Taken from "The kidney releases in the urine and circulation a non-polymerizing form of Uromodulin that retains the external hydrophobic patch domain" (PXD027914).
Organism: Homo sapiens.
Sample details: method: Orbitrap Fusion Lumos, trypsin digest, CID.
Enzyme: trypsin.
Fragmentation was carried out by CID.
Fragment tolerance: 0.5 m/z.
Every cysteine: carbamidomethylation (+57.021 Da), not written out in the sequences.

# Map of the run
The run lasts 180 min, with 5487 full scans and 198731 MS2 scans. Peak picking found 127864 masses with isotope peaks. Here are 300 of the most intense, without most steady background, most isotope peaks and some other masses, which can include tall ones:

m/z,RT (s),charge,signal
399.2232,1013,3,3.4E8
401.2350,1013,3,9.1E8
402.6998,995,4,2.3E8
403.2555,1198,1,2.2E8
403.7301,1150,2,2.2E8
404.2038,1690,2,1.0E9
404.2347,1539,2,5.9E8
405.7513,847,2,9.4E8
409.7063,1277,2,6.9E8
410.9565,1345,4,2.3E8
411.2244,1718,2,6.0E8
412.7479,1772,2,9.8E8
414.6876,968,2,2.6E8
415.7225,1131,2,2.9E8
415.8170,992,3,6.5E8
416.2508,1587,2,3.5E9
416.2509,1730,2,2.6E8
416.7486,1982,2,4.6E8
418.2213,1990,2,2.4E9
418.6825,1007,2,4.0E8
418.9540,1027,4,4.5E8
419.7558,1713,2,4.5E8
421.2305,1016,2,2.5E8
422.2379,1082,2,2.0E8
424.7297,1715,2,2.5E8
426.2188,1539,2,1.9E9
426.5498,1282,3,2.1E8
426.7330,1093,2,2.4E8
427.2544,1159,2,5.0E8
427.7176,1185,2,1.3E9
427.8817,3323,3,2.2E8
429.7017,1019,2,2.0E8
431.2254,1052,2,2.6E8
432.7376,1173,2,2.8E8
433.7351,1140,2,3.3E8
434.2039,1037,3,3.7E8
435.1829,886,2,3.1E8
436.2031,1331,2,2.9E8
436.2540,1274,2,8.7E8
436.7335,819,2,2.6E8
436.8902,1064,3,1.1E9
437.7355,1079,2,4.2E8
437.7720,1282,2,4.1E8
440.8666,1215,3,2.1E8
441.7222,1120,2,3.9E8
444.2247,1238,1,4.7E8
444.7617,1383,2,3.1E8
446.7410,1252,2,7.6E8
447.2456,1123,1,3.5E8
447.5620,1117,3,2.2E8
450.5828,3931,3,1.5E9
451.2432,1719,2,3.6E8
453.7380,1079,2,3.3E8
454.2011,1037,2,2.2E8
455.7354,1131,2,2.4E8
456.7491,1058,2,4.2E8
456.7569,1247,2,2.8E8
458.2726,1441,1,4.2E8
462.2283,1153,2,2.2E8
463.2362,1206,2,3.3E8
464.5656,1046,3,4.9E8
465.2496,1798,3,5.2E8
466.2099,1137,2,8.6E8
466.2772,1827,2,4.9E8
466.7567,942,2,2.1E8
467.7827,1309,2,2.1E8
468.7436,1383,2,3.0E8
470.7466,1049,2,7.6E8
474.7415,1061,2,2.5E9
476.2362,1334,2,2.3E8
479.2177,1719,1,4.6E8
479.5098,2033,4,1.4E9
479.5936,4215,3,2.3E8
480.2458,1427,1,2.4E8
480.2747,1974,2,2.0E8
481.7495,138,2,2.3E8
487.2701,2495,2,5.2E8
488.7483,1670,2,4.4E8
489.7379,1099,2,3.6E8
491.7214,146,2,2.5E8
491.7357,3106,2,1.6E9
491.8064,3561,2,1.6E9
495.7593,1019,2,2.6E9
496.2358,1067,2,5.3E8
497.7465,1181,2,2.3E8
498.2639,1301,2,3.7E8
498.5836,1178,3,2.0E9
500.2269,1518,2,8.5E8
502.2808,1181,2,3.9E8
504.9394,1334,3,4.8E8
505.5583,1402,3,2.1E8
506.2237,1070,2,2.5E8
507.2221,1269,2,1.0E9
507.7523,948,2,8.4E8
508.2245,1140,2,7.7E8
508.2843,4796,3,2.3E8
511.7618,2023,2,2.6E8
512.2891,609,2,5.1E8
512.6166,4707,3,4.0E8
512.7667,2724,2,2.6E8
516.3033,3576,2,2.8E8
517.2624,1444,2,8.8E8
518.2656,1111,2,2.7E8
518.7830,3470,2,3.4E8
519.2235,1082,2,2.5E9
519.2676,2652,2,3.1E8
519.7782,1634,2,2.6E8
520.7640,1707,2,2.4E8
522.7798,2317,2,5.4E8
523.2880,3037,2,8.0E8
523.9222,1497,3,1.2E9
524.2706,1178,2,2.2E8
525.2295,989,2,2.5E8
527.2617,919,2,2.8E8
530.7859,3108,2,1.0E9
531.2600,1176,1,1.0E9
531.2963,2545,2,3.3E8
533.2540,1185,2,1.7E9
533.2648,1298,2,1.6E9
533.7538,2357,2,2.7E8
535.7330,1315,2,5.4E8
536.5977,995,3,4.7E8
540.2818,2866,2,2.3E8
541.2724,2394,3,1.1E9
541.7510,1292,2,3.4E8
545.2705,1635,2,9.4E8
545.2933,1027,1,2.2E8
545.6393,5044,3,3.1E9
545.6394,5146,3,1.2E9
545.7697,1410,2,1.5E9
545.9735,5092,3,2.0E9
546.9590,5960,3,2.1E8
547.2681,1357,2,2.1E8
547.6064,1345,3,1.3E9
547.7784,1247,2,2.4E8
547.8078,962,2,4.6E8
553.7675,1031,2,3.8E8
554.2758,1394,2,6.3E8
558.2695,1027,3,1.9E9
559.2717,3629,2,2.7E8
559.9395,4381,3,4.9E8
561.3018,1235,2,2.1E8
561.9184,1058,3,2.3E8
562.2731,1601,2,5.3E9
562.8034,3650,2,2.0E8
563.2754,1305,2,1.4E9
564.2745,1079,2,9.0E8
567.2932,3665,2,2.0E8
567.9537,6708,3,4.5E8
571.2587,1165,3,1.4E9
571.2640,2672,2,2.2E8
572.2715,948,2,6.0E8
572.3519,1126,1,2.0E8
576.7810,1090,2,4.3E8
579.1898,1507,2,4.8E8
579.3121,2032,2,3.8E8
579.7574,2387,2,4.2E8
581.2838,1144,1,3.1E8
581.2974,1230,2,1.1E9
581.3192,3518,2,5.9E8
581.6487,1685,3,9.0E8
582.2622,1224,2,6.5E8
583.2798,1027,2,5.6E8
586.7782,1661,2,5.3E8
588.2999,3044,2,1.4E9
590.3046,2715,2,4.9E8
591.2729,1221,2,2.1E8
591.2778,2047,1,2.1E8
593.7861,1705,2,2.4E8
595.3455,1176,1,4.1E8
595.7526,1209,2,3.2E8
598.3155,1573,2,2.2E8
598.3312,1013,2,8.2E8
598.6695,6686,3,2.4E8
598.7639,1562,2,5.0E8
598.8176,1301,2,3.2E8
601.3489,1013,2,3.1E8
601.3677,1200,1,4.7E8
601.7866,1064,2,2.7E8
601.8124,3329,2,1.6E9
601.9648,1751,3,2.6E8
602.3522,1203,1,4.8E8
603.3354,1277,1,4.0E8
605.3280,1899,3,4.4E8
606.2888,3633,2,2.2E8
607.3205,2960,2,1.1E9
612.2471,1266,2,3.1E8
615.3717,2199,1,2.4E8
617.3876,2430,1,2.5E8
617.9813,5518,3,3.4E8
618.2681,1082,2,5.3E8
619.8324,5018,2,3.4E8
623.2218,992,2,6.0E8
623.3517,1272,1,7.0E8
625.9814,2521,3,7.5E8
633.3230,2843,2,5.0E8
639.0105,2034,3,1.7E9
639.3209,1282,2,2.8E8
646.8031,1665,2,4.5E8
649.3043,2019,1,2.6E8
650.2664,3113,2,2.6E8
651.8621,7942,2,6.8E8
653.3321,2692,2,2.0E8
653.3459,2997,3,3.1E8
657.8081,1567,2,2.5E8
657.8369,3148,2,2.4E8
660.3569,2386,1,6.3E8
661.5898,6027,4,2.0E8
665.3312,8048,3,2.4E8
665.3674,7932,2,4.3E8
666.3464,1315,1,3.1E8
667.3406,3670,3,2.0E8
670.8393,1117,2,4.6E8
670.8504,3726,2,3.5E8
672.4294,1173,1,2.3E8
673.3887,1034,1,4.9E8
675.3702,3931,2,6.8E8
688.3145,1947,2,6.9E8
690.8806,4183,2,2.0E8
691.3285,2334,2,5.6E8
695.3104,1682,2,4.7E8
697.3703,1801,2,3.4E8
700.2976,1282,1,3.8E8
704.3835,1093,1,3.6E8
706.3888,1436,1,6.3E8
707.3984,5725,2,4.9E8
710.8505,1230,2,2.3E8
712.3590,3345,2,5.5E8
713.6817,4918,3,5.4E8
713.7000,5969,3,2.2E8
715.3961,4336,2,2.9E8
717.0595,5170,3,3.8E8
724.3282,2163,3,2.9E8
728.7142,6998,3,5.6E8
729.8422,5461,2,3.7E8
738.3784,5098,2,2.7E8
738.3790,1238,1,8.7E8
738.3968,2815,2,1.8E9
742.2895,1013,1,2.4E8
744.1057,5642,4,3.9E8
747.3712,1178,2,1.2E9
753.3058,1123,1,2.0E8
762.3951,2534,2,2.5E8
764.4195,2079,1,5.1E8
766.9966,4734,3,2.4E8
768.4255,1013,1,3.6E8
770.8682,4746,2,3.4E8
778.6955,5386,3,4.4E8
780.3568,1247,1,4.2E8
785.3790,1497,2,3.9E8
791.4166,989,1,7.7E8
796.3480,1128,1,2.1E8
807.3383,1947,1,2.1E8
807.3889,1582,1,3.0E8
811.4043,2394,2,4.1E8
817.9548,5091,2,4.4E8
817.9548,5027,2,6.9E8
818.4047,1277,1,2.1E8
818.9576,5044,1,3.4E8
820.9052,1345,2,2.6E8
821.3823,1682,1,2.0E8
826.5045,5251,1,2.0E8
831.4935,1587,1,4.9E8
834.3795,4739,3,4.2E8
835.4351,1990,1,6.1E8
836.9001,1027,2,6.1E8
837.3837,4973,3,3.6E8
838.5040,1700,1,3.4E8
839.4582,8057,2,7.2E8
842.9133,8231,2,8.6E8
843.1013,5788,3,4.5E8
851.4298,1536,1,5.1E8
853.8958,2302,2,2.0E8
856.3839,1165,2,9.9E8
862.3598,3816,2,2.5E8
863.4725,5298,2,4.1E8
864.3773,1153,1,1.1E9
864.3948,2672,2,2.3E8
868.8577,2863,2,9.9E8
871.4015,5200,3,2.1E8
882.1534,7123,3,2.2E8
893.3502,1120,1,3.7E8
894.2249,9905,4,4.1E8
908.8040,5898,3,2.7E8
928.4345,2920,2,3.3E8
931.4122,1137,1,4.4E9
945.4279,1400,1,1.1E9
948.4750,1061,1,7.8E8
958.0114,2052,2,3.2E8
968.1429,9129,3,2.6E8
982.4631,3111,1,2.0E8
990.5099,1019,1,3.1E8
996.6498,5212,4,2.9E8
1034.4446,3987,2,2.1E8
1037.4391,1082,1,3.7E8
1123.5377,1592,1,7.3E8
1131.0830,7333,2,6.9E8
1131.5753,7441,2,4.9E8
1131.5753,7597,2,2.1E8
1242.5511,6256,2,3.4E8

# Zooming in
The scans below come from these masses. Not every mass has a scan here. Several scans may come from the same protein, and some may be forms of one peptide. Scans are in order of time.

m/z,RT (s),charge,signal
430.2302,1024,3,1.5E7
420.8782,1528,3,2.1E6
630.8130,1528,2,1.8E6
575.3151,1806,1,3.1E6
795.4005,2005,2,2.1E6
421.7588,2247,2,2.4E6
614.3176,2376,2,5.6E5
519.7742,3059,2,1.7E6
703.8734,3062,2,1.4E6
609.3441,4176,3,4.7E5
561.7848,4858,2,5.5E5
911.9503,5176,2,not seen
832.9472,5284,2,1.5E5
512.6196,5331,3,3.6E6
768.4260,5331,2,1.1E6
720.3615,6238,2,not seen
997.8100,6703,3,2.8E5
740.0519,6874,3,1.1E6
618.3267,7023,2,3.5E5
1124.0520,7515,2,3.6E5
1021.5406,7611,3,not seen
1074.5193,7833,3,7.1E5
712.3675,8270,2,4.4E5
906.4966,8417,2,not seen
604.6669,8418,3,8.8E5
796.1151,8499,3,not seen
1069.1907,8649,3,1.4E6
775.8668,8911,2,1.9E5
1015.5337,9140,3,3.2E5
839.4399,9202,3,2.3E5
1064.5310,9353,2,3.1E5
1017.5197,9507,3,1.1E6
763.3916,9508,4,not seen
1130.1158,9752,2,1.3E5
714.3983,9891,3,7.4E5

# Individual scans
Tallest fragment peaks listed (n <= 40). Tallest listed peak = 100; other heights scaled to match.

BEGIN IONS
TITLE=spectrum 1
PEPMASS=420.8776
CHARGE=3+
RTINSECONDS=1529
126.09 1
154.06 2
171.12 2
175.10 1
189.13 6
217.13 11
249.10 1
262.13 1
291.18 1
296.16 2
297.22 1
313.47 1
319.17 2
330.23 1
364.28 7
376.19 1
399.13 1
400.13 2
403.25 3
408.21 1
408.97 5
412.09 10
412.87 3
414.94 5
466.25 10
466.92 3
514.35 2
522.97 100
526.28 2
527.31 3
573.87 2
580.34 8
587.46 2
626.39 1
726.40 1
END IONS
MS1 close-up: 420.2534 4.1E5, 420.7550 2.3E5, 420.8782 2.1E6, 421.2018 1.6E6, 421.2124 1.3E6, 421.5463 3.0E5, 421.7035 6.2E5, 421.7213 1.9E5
Marked peaks:
a2	189.13
b2	217.13
y6^2+	408.97
parent-18^3+	414.94
y7^2+	466.25
y8^2+	522.97
y9^2+	587.46
Shortlist: {"SELDRELQDR": 0.99}
Protein: Protocadherin Fat 4 (FAT4, Q6V0I7)

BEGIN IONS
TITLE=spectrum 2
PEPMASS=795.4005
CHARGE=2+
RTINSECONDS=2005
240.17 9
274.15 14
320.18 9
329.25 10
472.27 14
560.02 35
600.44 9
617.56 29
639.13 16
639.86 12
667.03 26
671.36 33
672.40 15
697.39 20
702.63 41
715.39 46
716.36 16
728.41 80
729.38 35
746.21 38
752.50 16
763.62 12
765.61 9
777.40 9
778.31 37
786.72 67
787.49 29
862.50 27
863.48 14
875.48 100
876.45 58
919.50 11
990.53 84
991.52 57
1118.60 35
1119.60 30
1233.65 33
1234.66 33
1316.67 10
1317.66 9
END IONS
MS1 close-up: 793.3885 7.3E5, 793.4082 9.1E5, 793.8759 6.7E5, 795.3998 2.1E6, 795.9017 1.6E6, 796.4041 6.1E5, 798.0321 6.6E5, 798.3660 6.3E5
Marked peaks:
b3-18	240.17
y2	274.15
a4	329.25
b5	472.27
y10^2+	560.02
b6	600.44
y11^2+	617.56
y12^2+	667.03
y6	671.36
y6 iso1	672.40
b7-18	697.39
y13^2+	702.63
b7	715.39
b7 iso1	716.36
y7	728.41
y7 iso1	729.38
y14^2+	746.21
parent-18^2+	786.72
b8	862.50
b8 iso1	863.48
y8	875.48
y8 iso1	876.45
b9	919.50
y9	990.53
y9 iso1	991.52
y10	1118.60
y10 iso1	1119.60
y11	1233.65
b13	1316.67
b13 iso1	1317.66
Shortlist: {"VSAVDKDFGPNGEVR": 0.99}
Protein: Protocadherin Fat 4 (FAT4, Q6V0I7)

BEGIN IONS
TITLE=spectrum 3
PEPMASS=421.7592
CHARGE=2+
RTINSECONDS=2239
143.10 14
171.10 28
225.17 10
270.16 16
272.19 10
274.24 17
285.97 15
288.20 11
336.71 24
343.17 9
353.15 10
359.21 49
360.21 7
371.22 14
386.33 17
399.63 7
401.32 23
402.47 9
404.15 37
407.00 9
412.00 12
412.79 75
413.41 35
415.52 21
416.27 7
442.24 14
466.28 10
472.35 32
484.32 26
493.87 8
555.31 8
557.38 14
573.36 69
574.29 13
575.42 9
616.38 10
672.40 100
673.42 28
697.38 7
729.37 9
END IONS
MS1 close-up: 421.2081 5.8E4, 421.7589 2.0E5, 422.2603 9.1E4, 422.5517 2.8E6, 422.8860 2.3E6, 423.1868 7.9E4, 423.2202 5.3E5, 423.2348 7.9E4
Marked peaks:
a2	143.10
b2	171.10
b3	270.16
y2	272.19
y6^2+	336.71
b4-18	353.15
y3	359.21
y3 iso1	360.21
b4	371.22
parent-18^2+	412.79
b5-18	466.28
y4	472.35
b5	484.32
y5-18	555.31
y5	573.36
y5 iso1	574.29
y6	672.40
y6 iso1	673.42
y7	729.37
Shortlist: {"LGVTLSPR": 0.99}
Protein: Platelet glycoprotein V (GP5, P40197)

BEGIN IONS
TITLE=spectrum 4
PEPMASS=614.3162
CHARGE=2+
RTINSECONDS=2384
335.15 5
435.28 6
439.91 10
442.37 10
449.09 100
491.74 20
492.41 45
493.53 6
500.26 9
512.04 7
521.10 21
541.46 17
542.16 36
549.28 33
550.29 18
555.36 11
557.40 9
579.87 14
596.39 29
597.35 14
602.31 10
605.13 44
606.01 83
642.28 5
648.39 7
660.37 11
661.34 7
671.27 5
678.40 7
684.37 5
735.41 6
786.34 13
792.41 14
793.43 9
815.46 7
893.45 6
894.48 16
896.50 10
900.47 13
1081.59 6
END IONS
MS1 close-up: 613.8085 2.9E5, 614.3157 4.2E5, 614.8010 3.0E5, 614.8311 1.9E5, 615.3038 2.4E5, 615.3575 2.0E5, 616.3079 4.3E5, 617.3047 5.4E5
Marked peaks:
y4	442.37
y9^2+	500.26
y5	557.40
parent-18^2+	605.13
b6	671.27
b7 or y7	786.34
y8	900.47
b10	1081.59
Shortlist: {"LDVNDNDPVVK": 0.99}
Protein: Protocadherin Fat 4 (FAT4, Q6V0I7)

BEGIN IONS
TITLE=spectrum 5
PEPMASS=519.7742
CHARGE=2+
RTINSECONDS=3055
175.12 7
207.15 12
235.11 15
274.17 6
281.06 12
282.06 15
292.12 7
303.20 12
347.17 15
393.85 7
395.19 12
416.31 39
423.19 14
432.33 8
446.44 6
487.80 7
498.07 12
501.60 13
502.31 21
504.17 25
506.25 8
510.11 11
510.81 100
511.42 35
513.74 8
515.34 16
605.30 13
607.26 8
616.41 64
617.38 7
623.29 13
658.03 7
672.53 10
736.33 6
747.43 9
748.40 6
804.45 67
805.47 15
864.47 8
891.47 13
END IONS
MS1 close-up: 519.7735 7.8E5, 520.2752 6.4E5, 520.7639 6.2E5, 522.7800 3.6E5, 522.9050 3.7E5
Marked peaks:
y1	175.12
a2	207.15
b2	235.11
b3-18	274.17
b3	292.12
y2	303.20
y7-18^2+	393.85
a4	395.19
y3	416.31
b4	423.19
y8^2+	446.44
b5-18	506.25
parent-18^2+	510.81
y4	515.34
b6-18	605.30
y5	616.41
y5 iso1	617.38
b6	623.29
b7	736.33
y6	747.43
y6 iso1	748.40
y7	804.45
y7 iso1	805.47
b8	864.47
y8	891.47
Shortlist: {"FSGMTVLQR": 0.99}
Protein: Platelet glycoprotein V (GP5, P40197)

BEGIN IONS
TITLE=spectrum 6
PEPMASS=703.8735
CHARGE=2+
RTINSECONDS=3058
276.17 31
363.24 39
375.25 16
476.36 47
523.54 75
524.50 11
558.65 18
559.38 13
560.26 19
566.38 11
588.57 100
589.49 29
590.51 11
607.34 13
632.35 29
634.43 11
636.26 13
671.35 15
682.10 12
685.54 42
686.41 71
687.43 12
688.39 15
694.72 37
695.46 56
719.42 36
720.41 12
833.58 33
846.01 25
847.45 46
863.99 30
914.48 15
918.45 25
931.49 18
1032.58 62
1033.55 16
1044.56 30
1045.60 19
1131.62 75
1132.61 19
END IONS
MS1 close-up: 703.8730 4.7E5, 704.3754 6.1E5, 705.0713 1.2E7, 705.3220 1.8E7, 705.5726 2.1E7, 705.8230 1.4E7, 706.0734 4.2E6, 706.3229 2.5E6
Marked peaks:
y2 or b2	276.17
y3	363.24
b3	375.25
y4	476.36
b5	560.26
y11^2+	566.38
y6	632.35
b6-17	671.35
b6	688.39
parent-18^2+	694.72
y7	719.42
y7 iso1	720.41
y8	847.45
b9-17	914.48
y9	918.45
b9	931.49
y10	1032.58
y10 iso1	1033.55
b10	1044.56
b10 iso1	1045.60
y11	1131.62
y11 iso1	1132.61
Shortlist: {"FQVNAQSGVISTR": 0.99}
Protein: Protocadherin Fat 4 (FAT4, Q6V0I7)

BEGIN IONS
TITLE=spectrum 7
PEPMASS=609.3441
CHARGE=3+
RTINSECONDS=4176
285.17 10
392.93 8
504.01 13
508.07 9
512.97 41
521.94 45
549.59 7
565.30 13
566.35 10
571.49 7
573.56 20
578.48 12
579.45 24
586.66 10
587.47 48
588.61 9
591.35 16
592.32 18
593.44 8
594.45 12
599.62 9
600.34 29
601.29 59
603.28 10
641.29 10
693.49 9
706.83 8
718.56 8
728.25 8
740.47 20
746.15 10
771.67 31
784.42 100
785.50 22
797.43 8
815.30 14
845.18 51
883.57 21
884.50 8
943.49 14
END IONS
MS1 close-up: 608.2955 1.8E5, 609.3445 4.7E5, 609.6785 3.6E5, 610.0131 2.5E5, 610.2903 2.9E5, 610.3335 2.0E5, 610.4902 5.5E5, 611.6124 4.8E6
Marked peaks:
b2	285.17
y7^2+	392.93
b9-18^2+ or b4	512.97
b9^2+	521.94
y5	573.56
b5	641.29
y13^2+	706.83
b13-18^2+	718.56
b6	728.25
y14^2+	771.67
y7	784.42
y7 iso1	785.50
b7-18	797.43
b7	815.30
y15^2+	845.18
y8	883.57
y8 iso1	884.50
b8	943.49
Shortlist: {"HFEVQSSKVPNLSLIK": 0.99}
Protein: Protocadherin Fat 4 (FAT4, Q6V0I7)

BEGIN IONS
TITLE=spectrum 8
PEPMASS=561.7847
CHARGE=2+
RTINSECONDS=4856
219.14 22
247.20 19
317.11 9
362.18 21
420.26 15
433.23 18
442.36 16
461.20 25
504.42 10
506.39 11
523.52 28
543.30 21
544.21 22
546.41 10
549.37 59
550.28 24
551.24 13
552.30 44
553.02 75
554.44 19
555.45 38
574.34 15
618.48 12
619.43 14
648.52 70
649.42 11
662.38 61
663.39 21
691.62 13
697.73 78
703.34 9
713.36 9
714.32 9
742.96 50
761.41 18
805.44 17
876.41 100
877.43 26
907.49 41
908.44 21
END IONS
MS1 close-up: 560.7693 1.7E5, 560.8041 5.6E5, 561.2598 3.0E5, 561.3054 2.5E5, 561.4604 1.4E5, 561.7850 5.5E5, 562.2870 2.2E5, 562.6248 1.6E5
Marked peaks:
a2	219.14
b2	247.20
b3	362.18
y3	420.26
a4	433.23
b4	461.20
y4	549.37
y4 iso1	550.28
parent-18^2+	553.02
b5	574.34
y5	662.38
y5 iso1	663.39
b6	703.34
y6	761.41
y7	876.41
y7 iso1	877.43
Shortlist: {"FVDVLENMR": 0.99}
Protein: Protocadherin Fat 4 (FAT4, Q6V0I7)

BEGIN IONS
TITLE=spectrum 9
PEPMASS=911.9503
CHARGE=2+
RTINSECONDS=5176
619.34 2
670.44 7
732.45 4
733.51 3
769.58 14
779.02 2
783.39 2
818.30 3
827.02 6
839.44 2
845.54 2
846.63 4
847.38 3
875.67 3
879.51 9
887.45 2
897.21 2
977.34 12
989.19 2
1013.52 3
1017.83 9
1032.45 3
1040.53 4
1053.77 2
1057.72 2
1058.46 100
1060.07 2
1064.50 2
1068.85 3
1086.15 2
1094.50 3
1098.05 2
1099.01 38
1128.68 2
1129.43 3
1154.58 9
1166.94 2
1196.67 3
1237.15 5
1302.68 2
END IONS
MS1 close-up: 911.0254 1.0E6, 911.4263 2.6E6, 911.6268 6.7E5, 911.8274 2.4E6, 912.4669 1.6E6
Marked peaks:
y14^2+	769.58
b8	783.39
y15^2+	827.02
b9-18	879.51
b9	897.21
y9	1040.53
y11	1196.67
Shortlist: {"AVDPDEGVNGM(ox)VLYSLK": 0.90}
Protein: Protocadherin Fat 4 (FAT4, Q6V0I7)

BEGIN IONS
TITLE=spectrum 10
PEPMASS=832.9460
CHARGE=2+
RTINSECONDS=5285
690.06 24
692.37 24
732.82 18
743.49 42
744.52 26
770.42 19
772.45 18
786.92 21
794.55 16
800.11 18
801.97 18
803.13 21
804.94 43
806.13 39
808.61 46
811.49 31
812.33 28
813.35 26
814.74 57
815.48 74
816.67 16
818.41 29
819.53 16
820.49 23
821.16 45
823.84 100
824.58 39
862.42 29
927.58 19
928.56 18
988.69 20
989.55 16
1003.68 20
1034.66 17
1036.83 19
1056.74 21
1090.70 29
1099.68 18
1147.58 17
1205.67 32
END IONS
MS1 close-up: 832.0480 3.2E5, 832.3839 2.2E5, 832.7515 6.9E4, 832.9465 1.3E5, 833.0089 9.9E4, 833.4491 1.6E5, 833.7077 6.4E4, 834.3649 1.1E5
Marked peaks:
y8	815.48
y8 iso1	816.67
parent-18^2+	823.84
y10	1003.68
y11	1090.70
y12	1205.67
Shortlist: {"QFAIDSTSGQVTLIGK": 0.90}
Protein: Protocadherin Fat 4 (FAT4, Q6V0I7)

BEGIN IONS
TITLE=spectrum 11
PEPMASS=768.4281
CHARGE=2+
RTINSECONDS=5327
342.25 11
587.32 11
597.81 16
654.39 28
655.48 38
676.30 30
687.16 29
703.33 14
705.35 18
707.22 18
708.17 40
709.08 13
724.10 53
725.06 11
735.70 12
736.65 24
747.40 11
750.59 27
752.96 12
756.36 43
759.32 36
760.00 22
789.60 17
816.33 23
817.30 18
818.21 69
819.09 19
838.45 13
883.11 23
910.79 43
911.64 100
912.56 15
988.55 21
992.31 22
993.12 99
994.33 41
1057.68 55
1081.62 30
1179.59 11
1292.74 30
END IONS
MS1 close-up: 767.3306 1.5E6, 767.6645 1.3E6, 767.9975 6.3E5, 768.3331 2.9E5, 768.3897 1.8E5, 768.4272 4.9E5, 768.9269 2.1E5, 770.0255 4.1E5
Marked peaks:
b3	342.25
y11^2+	597.81
y12^2+	655.48
y6	708.17
y6 iso1	709.08
parent-18^2+	759.32
y10	1081.62
b11	1179.59
b12	1292.74
Shortlist: {"LLDLSGNN(deam)LTHLPK": 0.85, "LLDLSGN(deam)NLTHLPK": 0.10}
Protein: Platelet glycoprotein V (GP5, P40197)

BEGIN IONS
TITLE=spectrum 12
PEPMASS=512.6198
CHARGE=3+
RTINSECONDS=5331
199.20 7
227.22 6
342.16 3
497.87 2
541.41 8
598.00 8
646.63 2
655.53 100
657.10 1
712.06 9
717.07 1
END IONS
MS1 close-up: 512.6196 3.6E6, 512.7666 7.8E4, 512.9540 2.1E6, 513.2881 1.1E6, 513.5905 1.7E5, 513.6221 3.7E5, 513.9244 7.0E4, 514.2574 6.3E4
Marked peaks:
a2	199.20
b2	227.22
b3	342.16
y10^2+	541.41
y11^2+	598.00
y12^2+	655.53
y13^2+	712.06
Shortlist: {"LLDLSGN(deam)NLTHLPK": 0.45, "LLDLSGNN(deam)LTHLPK": 0.40}
Protein: Platelet glycoprotein V (GP5, P40197)

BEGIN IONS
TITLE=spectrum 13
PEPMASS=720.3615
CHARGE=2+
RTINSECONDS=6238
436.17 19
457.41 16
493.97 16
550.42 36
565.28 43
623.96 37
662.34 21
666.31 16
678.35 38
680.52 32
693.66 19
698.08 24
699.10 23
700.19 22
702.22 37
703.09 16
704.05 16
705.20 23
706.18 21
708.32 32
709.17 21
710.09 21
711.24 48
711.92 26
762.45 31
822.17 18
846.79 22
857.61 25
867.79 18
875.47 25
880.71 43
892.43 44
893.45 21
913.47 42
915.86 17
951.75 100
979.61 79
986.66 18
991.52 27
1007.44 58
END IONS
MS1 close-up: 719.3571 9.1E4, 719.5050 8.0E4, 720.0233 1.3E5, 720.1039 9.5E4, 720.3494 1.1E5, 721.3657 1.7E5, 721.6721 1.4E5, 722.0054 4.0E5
Marked peaks:
y3	436.17
y4	565.28
y5	678.35
parent-18^2+	711.24
b7	762.45
b8	875.47
y7	892.43
y7 iso1	893.45
y8	991.52
Shortlist: {"STLFVDVLENM(ox)R": 0.90}
Protein: Protocadherin Fat 4 (FAT4, Q6V0I7)

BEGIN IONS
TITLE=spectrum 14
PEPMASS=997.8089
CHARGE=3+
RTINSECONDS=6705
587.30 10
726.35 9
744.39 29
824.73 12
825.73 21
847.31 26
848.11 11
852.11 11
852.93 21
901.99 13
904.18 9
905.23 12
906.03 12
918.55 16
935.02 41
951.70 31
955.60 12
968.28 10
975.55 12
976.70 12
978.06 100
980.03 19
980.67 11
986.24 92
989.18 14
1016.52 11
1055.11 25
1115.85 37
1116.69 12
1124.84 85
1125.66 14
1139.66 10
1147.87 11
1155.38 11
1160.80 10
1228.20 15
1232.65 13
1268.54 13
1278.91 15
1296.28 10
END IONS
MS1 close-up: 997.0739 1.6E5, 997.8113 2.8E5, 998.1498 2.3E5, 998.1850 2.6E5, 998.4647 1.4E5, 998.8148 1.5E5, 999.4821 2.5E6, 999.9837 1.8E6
Marked peaks:
y5	587.30
b7-18	726.35
b7	744.39
y17^2+	824.73
y19^2+	955.60
y10	1016.52
y23^2+	1124.84
y12	1232.65
Shortlist: {"VN(deam)LSEEAPPGSYVSGISATDGDSGLNANLR": 0.50}
Protein: Protocadherin Fat 4 (FAT4, Q6V0I7), if the peptide is right

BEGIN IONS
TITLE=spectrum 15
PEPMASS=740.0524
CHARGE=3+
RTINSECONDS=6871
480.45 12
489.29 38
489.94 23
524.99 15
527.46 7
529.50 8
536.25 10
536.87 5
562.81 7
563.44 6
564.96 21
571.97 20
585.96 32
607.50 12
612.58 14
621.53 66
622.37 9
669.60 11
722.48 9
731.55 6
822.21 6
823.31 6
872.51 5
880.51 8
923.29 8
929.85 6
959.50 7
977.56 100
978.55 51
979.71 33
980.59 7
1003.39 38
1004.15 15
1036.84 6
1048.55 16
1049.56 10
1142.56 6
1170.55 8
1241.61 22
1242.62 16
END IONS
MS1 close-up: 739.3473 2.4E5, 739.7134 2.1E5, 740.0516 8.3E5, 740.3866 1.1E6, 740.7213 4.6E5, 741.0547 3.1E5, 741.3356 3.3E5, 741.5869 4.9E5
Marked peaks:
y9^2+	489.29
y10^2+	524.99
b10-18^2+	527.46
b10^2+	536.25
b11^2+	585.96
b12-18^2+	612.58
b12^2+	621.53
y6	722.48
y8	880.51
y9-18	959.50
y9	977.56
y9 iso1	978.55
b20^2+	1036.84
y10	1048.55
y10 iso1	1049.56
b11	1170.55
b12	1241.61
b12 iso1	1242.62
Shortlist: {"LM(ox)ISDSHISAVAPGTFSDLIK": 0.99}
Protein: Platelet glycoprotein V (GP5, P40197)

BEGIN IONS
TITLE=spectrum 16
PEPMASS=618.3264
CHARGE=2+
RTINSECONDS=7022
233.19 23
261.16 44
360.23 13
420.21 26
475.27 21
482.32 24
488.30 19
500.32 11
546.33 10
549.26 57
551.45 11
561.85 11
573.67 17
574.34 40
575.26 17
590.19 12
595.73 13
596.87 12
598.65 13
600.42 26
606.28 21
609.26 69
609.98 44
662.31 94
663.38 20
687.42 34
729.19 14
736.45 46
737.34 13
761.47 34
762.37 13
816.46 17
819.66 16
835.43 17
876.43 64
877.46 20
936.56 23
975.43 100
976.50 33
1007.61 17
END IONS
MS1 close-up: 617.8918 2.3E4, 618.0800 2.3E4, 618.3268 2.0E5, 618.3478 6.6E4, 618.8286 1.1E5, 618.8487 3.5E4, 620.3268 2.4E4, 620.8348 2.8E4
Compared with scan 8, this peptide measures about 113.08 Da heavier. The peaks in common include that scan's y3, y4, y5, y6 and y7. Moved by the same mass: scan 8's b2 to 360.23 (b3 here), b3 to 475.27 (b4 here), b4 to 574.34 (b5 here), b5 to 687.42 (b6 here), b6 to 816.46 (b7 here).
Marked peaks:
a2	233.19
b2	261.16
b3	360.23
y3	420.21
b4	475.27
y8^2+	488.30
a5	546.33
y4	549.26
y9^2+	561.85
b5	574.34
b5 iso1	575.26
parent-18^2+	609.26
y5	662.31
y5 iso1	663.38
b6	687.42
y6	761.47
y6 iso1	762.37
b7	816.46
y7	876.43
y7 iso1	877.46
y8	975.43
y8 iso1	976.50
Shortlist: {"LFVDVLENMR": 0.99}
Protein: Protocadherin Fat 4 (FAT4, Q6V0I7)

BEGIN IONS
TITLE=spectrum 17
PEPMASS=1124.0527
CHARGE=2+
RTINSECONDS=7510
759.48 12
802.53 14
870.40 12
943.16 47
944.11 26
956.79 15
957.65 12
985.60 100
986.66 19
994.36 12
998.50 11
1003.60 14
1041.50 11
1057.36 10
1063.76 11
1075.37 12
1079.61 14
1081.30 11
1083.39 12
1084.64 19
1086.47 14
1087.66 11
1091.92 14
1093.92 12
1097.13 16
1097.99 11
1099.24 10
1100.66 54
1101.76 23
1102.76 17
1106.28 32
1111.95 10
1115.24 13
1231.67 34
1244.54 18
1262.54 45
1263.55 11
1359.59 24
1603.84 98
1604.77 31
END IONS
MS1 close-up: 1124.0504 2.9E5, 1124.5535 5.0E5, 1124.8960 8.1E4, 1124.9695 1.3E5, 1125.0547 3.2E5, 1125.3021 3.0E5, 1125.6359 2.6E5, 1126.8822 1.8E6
Marked peaks:
y7	759.48
y14^2+	802.53
b8-18	870.40
y9	985.60
y9 iso1	986.66
b9-18	998.50
y18^2+	1003.60
y10	1100.66
y10 iso1	1101.76
parent-18^2+	1115.24
y11	1231.67
b11-18	1244.54
b11	1262.54
b11 iso1	1263.55
b12	1359.59
y14	1603.84
y14 iso1	1604.77
Shortlist: {"LQDEGTPFQMDPETGLITVR": 0.90}
Protein: Protocadherin Fat 4 (FAT4, Q6V0I7)

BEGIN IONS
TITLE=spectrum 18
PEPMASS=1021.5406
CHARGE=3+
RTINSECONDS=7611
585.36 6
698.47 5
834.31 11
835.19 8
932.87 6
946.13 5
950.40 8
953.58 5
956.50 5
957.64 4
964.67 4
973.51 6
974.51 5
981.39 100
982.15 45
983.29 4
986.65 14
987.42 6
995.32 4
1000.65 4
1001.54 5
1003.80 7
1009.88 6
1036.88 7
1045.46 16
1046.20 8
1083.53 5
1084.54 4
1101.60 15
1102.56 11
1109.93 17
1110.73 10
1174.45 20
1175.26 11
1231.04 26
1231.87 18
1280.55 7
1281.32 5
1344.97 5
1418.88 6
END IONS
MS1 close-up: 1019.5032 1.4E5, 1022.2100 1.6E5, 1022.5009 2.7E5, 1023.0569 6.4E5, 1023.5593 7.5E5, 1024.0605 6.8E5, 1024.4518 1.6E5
Marked peaks:
b5-17	585.36
b6-17	698.47
y17^2+	932.87
b8-17	956.50
b8	973.51
y18^2+	981.39
y19^2+	1045.46
b9-18	1083.53
b9	1101.60
b9 iso1	1102.56
y20^2+	1109.93
y21^2+	1174.45
y22^2+	1231.04
y23^2+	1280.55
y24^2+	1344.97
Shortlist: {"QVFQVLEEQPPGTLVGTIQ(deam)TRPGFTYR": 0.65}
Protein: Protocadherin Fat 4 (FAT4, Q6V0I7), if the peptide is right

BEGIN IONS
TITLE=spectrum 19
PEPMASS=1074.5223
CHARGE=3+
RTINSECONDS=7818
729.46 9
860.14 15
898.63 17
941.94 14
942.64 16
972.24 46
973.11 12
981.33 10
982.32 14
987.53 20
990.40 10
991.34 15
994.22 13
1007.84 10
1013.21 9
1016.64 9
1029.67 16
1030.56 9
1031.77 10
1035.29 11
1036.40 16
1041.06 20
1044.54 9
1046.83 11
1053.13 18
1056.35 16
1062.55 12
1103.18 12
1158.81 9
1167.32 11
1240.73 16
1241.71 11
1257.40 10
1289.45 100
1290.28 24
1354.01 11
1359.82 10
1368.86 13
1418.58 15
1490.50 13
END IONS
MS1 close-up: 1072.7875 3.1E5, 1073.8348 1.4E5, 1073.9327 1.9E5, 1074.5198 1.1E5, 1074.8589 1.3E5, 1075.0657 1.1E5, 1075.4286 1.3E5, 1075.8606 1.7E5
Marked peaks:
y17^2+	972.24
b9	1016.64
y18^2+	1029.67
y19^2+	1103.18
y20^2+	1167.32
y21^2+	1240.73
y22^2+	1289.45
y26^2+	1490.50
Shortlist: {"LQDEGTPFQM(ox)DPETGLITVREPLDFEAR as its M+1 isotope": 0.90}
Protein: Protocadherin Fat 4 (FAT4, Q6V0I7)

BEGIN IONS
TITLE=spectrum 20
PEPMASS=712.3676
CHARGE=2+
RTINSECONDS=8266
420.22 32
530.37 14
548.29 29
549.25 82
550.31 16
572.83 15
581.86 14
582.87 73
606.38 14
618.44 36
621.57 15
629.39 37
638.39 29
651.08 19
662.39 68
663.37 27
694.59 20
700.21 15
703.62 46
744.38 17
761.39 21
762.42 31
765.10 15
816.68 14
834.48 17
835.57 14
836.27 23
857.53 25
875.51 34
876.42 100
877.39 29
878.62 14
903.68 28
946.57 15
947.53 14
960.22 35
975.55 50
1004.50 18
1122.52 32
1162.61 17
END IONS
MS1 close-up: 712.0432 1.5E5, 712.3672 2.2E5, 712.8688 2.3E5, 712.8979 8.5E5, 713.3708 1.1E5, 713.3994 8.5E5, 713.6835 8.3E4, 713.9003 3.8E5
Relative to scan 13, the neutral mass is about 15.99 Da lighter. Shared peaks include that scan's b7 and b8. Shifted by that mass: that scan's y3 to 420.22, y4 to 549.25, y5 to 662.39, y7 to 876.42, y8 to 975.55.
Marked peaks:
y3	420.22
b5-18	530.37
b5	548.29
y4	549.25
y4 iso1	550.31
y10^2+	618.44
y5	662.39
b6	663.37
parent-18^2+	703.62
b7-18 or y6-17	744.38
y6	761.39
b7	762.42
b8-18	857.53
b8	875.51
y7	876.42
y7 iso1	877.39
y8	975.55
b9	1004.50
y9	1122.52
Shortlist: {"STLFVDVLENMR": 0.99}
Protein: Protocadherin Fat 4 (FAT4, Q6V0I7)

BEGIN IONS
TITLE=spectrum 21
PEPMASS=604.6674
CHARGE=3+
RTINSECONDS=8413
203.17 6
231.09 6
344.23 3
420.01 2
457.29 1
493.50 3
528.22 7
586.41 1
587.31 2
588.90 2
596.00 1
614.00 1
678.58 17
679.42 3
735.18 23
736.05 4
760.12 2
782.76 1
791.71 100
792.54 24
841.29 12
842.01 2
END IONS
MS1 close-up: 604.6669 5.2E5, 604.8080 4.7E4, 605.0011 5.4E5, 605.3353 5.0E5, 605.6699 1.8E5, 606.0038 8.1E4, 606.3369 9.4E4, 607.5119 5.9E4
Marked peaks:
a2	203.17
b2	231.09
b3	344.23
y7^2+	420.01
b4	457.29
y8^2+	493.50
y13^3+	528.22
b5	586.41
y11^2+	678.58
y12^2+	735.18
y13^2+	791.71
y14^2+	841.29
Shortlist: {"MVLLEQLFLDHNALR": 0.99}
Protein: Platelet glycoprotein V (GP5, P40197)

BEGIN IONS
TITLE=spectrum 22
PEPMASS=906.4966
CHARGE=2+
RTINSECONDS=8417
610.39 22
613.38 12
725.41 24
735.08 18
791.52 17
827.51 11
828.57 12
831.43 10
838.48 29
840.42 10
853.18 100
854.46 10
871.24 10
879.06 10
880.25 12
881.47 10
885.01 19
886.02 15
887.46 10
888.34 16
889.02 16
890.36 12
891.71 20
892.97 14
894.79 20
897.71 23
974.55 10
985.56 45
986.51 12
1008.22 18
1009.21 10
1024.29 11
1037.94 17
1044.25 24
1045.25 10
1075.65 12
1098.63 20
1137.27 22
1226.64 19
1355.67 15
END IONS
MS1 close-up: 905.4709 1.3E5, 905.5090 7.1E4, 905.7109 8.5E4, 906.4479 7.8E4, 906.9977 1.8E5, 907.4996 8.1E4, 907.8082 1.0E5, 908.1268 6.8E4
Marked peaks:
y5	610.39
y6	725.41
y12^2+	735.08
y13^2+	791.52
b7	827.51
y7	838.48
parent-18^2+	897.71
b8	974.55
y8	985.56
y8 iso1	986.51
y9	1098.63
y10	1226.64
y11	1355.67
Shortlist: {"MVLLEQLFLDHNALR": 0.99}
Protein: Platelet glycoprotein V (GP5, P40197)

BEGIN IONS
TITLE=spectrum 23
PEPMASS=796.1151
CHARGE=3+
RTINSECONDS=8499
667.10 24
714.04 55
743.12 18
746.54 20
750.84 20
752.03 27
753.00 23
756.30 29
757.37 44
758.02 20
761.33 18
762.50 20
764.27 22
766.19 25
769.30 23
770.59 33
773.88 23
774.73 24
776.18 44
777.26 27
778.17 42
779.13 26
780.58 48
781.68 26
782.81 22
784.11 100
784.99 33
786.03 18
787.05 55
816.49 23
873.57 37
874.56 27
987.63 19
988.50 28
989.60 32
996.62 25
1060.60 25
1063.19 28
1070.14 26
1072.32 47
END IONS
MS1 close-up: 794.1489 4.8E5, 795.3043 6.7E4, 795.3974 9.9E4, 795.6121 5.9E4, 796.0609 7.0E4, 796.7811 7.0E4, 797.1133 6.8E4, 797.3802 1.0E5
Marked peaks:
y14^2+ or b14^2+	757.37
b7	761.33
y7	816.49
y8	873.57
b9	987.63
y9	988.50
b20^2+	1072.32
Shortlist: {"KSTTELTIILQGLDGPVFTQPK": 0.90}
Protein: Protocadherin Fat 4 (FAT4, Q6V0I7)

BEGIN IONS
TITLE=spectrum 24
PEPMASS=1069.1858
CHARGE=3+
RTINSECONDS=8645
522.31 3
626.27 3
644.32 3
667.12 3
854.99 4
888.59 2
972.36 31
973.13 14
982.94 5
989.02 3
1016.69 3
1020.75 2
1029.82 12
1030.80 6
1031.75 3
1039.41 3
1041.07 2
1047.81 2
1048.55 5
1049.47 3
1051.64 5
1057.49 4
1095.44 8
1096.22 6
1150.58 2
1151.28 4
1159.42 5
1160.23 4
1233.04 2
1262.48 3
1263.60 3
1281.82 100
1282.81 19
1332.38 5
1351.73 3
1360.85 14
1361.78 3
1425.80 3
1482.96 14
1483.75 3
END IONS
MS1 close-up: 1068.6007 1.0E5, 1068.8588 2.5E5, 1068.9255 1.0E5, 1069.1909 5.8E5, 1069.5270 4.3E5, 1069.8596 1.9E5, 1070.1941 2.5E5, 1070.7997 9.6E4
Marked peaks:
y4	522.31
b6-18	626.27
b6	644.32
y11^2+	667.12
y17^2+	972.36
y18^2+	1029.82
y19^2+	1095.44
b11	1263.60
y22^2+	1281.82
y23^2+	1332.38
y24^2+	1360.85
y26^2+	1482.96
Shortlist: {"LQDEGTPFQ(deam)MDPETGLITVREPLDFEAR": 0.30}
Protein: Protocadherin Fat 4 (FAT4, Q6V0I7), if the peptide is right

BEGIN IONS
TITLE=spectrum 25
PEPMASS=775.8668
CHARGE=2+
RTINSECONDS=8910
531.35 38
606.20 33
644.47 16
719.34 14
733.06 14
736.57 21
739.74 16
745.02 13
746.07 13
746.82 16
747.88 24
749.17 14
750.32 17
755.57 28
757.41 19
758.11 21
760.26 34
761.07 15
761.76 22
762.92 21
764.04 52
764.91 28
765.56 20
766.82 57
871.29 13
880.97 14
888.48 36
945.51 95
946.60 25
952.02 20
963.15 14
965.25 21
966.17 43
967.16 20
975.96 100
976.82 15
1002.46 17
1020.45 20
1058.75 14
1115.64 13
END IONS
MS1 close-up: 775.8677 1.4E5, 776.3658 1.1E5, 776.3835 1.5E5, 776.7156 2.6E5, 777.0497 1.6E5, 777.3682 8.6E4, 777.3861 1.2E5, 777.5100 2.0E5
Marked peaks:
y4	531.35
b5	606.20
y5	644.47
b7	760.26
b7 iso1	761.07
parent-18^2+	766.82
y7	888.48
y8	945.51
y8 iso1	946.60
b9-18	1002.46
b9	1020.45
y9	1058.75
y10	1115.64
Shortlist: {"CDCGLGPFLGWLR": 0.99}
Protein: Platelet glycoprotein V (GP5, P40197)

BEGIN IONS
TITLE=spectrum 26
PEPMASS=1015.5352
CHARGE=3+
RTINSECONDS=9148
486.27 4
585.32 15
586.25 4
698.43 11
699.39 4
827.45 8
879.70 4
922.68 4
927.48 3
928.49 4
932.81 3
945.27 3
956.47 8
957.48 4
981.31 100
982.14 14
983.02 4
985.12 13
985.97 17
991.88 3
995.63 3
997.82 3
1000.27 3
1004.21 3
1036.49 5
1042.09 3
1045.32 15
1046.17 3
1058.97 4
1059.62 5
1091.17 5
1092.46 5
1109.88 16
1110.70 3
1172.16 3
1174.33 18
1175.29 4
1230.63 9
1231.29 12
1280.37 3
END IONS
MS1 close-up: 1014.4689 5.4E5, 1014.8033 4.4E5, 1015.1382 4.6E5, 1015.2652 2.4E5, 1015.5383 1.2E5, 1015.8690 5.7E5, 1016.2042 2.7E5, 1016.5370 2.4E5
Marked peaks:
b4	486.27
b5	585.32
b6	698.43
b6 iso1	699.39
b7	827.45
a8	928.49
b8	956.47
b8 iso1	957.48
y18^2+	981.31
y19^2+	1045.32
y20^2+	1109.88
y21^2+	1174.33
y22^2+ or b23^2+	1230.63
y23^2+	1280.37
Shortlist: {"(pyro)-QVFQVLEEQPPGTLVGTIQTRPGFTYR": 0.90}
Protein: Protocadherin Fat 4 (FAT4, Q6V0I7)

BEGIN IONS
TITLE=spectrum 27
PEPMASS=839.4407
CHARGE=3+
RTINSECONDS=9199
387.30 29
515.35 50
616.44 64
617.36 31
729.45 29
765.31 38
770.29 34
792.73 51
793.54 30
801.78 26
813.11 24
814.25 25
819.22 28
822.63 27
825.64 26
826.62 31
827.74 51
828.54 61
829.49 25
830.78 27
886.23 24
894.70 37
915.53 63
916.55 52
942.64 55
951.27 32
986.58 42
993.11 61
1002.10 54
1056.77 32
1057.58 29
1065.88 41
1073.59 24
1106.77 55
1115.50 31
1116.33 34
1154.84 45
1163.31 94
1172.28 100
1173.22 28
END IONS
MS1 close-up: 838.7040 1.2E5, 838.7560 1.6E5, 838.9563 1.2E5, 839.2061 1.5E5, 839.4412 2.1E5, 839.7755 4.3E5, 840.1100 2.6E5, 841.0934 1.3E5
Marked peaks:
y3	387.30
y4	515.35
y5	616.44
y5 iso1	617.36
y6	729.45
b14^2+	801.78
b16^2+	894.70
y8	915.53
b17^2+	951.27
y9	986.58
b19^2+	1065.88
y10	1073.59
b20^2+	1115.50
Shortlist: {"FLKDFYQATISESAAN(deam)LTQVLR": 0.85}
Protein: Protocadherin Fat 4 (FAT4, Q6V0I7)

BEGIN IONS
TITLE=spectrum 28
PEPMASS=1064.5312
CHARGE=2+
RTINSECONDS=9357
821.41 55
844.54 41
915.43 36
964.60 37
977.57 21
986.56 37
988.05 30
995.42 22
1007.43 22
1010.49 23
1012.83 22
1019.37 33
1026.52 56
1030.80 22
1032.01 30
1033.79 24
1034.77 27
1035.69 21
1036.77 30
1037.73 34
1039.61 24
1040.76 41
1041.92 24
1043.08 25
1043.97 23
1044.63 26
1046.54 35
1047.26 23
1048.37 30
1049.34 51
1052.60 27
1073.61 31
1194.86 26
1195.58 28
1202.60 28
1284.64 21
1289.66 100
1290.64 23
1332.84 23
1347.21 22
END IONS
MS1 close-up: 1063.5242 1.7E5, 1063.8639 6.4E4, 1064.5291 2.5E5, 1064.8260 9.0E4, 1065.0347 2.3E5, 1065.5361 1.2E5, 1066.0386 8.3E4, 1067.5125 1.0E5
Against scan 27, the neutral mass is about 388.25 Da lighter. Shared peaks include that scan's y8, y9 and y10.
Marked peaks:
b7-18	821.41
y7	844.54
y8	915.43
y9	986.56
y10	1073.61
b11-18	1195.58
y11	1202.60
b12	1284.64
y12	1289.66
y12 iso1	1290.64
Shortlist: {"DFYQATISESAAN(deam)LTQVLR": 0.70, "DFYQATISESAANLTQ(deam)VLR": 0.20}
Protein: Protocadherin Fat 4 (FAT4, Q6V0I7)

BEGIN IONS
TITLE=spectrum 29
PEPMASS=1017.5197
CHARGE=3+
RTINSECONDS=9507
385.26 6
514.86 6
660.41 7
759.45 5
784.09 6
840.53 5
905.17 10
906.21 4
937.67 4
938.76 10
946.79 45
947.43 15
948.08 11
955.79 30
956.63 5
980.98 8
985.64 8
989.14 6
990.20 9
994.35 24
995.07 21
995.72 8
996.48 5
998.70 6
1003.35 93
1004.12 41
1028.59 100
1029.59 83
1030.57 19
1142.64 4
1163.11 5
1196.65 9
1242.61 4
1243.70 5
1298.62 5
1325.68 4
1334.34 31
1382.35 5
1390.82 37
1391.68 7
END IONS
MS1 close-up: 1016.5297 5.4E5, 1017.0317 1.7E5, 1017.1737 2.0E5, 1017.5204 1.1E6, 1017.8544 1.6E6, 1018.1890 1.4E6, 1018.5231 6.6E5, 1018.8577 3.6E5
Marked peaks:
y10^2+	514.86
y6	660.41
y7	759.45
b14^2+	784.09
b15^2+	840.53
b16^2+	905.17
b17-18^2+	946.79
b17^2+	955.79
y18-18^2+	980.98
y18^2+	990.20
b18-18^2+ or b18-17^2+	1003.35
y10	1028.59
y10 iso1	1029.59
y12	1242.61
Shortlist: {"N(deam)LSSLESVQLDHNQLETLPGDVFGALPR": 0.45, "NLSSLESVQLDHN(deam)QLETLPGDVFGALPR": 0.20, "NLSSLESVQ(deam)LDHNQLETLPGDVFGALPR": 0.10, "NLSSLESVQLDHNQ(deam)LETLPGDVFGALPR": 0.05}
Protein: Platelet glycoprotein V (GP5, P40197), if the peptide is right

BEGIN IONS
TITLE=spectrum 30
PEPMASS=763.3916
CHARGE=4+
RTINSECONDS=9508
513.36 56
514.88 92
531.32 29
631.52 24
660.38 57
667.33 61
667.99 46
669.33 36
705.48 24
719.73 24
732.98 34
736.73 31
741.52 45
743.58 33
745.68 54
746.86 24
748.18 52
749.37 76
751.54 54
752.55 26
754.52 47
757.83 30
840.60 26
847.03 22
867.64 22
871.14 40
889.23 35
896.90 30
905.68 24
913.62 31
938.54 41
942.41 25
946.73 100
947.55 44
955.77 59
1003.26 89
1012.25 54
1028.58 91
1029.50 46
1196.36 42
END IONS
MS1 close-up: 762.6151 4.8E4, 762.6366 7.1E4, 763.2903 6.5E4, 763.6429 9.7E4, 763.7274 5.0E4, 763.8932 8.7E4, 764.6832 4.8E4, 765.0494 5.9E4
Marked peaks:
y5	513.36
y6	660.38
b13^2+	719.73
b15^2+	840.60
b9-17	942.41
b17^2+	955.77
b18^2+	1012.25
y10	1028.58
y10 iso1	1029.50
b22^2+	1196.36
Shortlist: {"N(deam)LSSLESVQLDHNQLETLPGDVFGALPR": 0.45}
Protein: Platelet glycoprotein V (GP5, P40197), if the peptide is right

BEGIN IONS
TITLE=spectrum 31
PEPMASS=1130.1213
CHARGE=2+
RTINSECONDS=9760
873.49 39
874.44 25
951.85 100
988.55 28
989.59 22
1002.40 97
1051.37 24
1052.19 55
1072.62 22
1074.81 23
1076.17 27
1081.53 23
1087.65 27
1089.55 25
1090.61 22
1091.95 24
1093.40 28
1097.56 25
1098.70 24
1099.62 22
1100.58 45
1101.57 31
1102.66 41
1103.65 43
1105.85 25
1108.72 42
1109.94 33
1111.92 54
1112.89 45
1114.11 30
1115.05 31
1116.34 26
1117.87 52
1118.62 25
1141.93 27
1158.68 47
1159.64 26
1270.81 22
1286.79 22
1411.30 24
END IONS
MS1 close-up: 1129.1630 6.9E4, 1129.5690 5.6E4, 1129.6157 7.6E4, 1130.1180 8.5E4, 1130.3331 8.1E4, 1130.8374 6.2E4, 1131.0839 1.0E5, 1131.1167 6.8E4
Marked peaks:
y8	873.49
y8 iso1	874.44
y9	988.55
y9 iso1	989.59
a10	1072.62
b10	1100.58
y10	1101.57
y11	1158.68
y11 iso1	1159.64
b12	1270.81
y12	1286.79
Shortlist: {"STTELTIILQGLDGPVFTQPK as its M+1 isotope": 0.50}
Protein: Protocadherin Fat 4 (FAT4, Q6V0I7), if the peptide is right

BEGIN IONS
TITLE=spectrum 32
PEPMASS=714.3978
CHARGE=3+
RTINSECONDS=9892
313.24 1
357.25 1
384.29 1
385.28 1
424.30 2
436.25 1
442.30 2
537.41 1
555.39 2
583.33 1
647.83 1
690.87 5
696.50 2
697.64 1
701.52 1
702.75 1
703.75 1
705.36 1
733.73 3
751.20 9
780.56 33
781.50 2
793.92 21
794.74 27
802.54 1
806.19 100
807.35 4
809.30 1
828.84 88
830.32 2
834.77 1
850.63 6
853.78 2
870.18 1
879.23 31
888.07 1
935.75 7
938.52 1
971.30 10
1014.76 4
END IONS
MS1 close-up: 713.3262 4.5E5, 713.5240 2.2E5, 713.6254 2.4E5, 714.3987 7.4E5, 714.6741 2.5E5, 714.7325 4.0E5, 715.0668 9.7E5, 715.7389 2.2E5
Marked peaks:
b6	555.39
y6	696.50
y6 iso1	697.64
y14^2+	793.92
y16^2+	879.23
y17^2+	935.75
y18^2+	971.30
y19^2+	1014.76
Shortlist: {"ISALGLPTN(deam)LTHILLFGM(ox)GR": 0.85}
Protein: Platelet glycoprotein V (GP5, P40197)

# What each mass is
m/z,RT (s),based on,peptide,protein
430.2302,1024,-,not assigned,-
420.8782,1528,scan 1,SELDRELQDR,FAT4
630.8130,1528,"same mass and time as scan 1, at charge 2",SELDRELQDR,FAT4
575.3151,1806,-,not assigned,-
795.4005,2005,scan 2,VSAVDKDFGPNGEVR,FAT4
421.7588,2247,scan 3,LGVTLSPR,GP5
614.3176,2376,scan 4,LDVNDNDPVVK,FAT4
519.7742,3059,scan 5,FSGMTVLQR,GP5
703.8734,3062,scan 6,FQVNAQSGVISTR,FAT4
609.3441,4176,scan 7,HFEVQSSKVPNLSLIK,FAT4
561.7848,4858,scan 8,FVDVLENMR,FAT4
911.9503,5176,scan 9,AVDPDEGVNGM(ox)VLYSLK,FAT4
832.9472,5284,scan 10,QFAIDSTSGQVTLIGK,FAT4
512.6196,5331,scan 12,LLDLSGN(deam)NLTHLPK (site uncertain),GP5
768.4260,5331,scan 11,LLDLSGNN(deam)LTHLPK (site uncertain),GP5
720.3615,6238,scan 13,STLFVDVLENM(ox)R,FAT4
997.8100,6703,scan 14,VN(deam)LSEEAPPGSYVSGISATDGDSGLNANLR (uncertain),"FAT4, if the peptide is right"
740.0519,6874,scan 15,LM(ox)ISDSHISAVAPGTFSDLIK,GP5
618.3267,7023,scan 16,LFVDVLENMR,FAT4
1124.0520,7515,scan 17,LQDEGTPFQMDPETGLITVR,FAT4
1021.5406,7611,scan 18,QVFQVLEEQPPGTLVGTIQ(deam)TRPGFTYR (uncertain),"FAT4, if the peptide is right"
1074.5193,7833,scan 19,LQDEGTPFQM(ox)DPETGLITVREPLDFEAR as its M+1 isotope,FAT4
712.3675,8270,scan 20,STLFVDVLENMR,FAT4
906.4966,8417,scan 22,MVLLEQLFLDHNALR,GP5
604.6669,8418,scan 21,MVLLEQLFLDHNALR,GP5
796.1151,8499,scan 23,KSTTELTIILQGLDGPVFTQPK,FAT4
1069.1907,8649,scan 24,LQDEGTPFQ(deam)MDPETGLITVREPLDFEAR (only a guess),"FAT4, if the peptide is right"
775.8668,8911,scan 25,CDCGLGPFLGWLR,GP5
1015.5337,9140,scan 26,(pyro)-QVFQVLEEQPPGTLVGTIQTRPGFTYR,FAT4
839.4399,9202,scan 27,FLKDFYQATISESAAN(deam)LTQVLR,FAT4
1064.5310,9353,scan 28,DFYQATISESAAN(deam)LTQVLR (site uncertain),FAT4
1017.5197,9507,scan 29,N(deam)LSSLESVQLDHNQLETLPGDVFGALPR (only a guess),"GP5, if the peptide is right"
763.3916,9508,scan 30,N(deam)LSSLESVQLDHNQLETLPGDVFGALPR (only a guess),"GP5, if the peptide is right"
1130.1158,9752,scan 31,STTELTIILQGLDGPVFTQPK as its M+1 isotope (only a guess),"FAT4, if the peptide is right"
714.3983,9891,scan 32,ISALGLPTN(deam)LTHILLFGM(ox)GR,GP5

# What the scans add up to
- Scans 1, 2, 4, 6, 7, 8, 9, 10, 13, 16, 17, 19, 20, 23, 26, 27 and 28: 16 peptides of Protocadherin Fat 4 (FAT4, Q6V0I7). These scans cover residues 47-73, 289-316, 344-354, 406-421, 736-748, 917-933, 1056-1065, 1122-1136, 1210-1231, 1257-1272, 1318-1329 and 1612-1633 of its 4981 residues. Scans 14, 18, 24 and 31 may belong here too.
- Scans 3, 5, 11, 12, 15, 21, 22, 25 and 32: 7 peptides of Platelet glycoprotein V (GP5, P40197). These scans cover residues 43-62, 70-99, 121-135, 174-187, 319-326 and 425-437 of its 560 residues. Scans 29 and 30 may belong here too.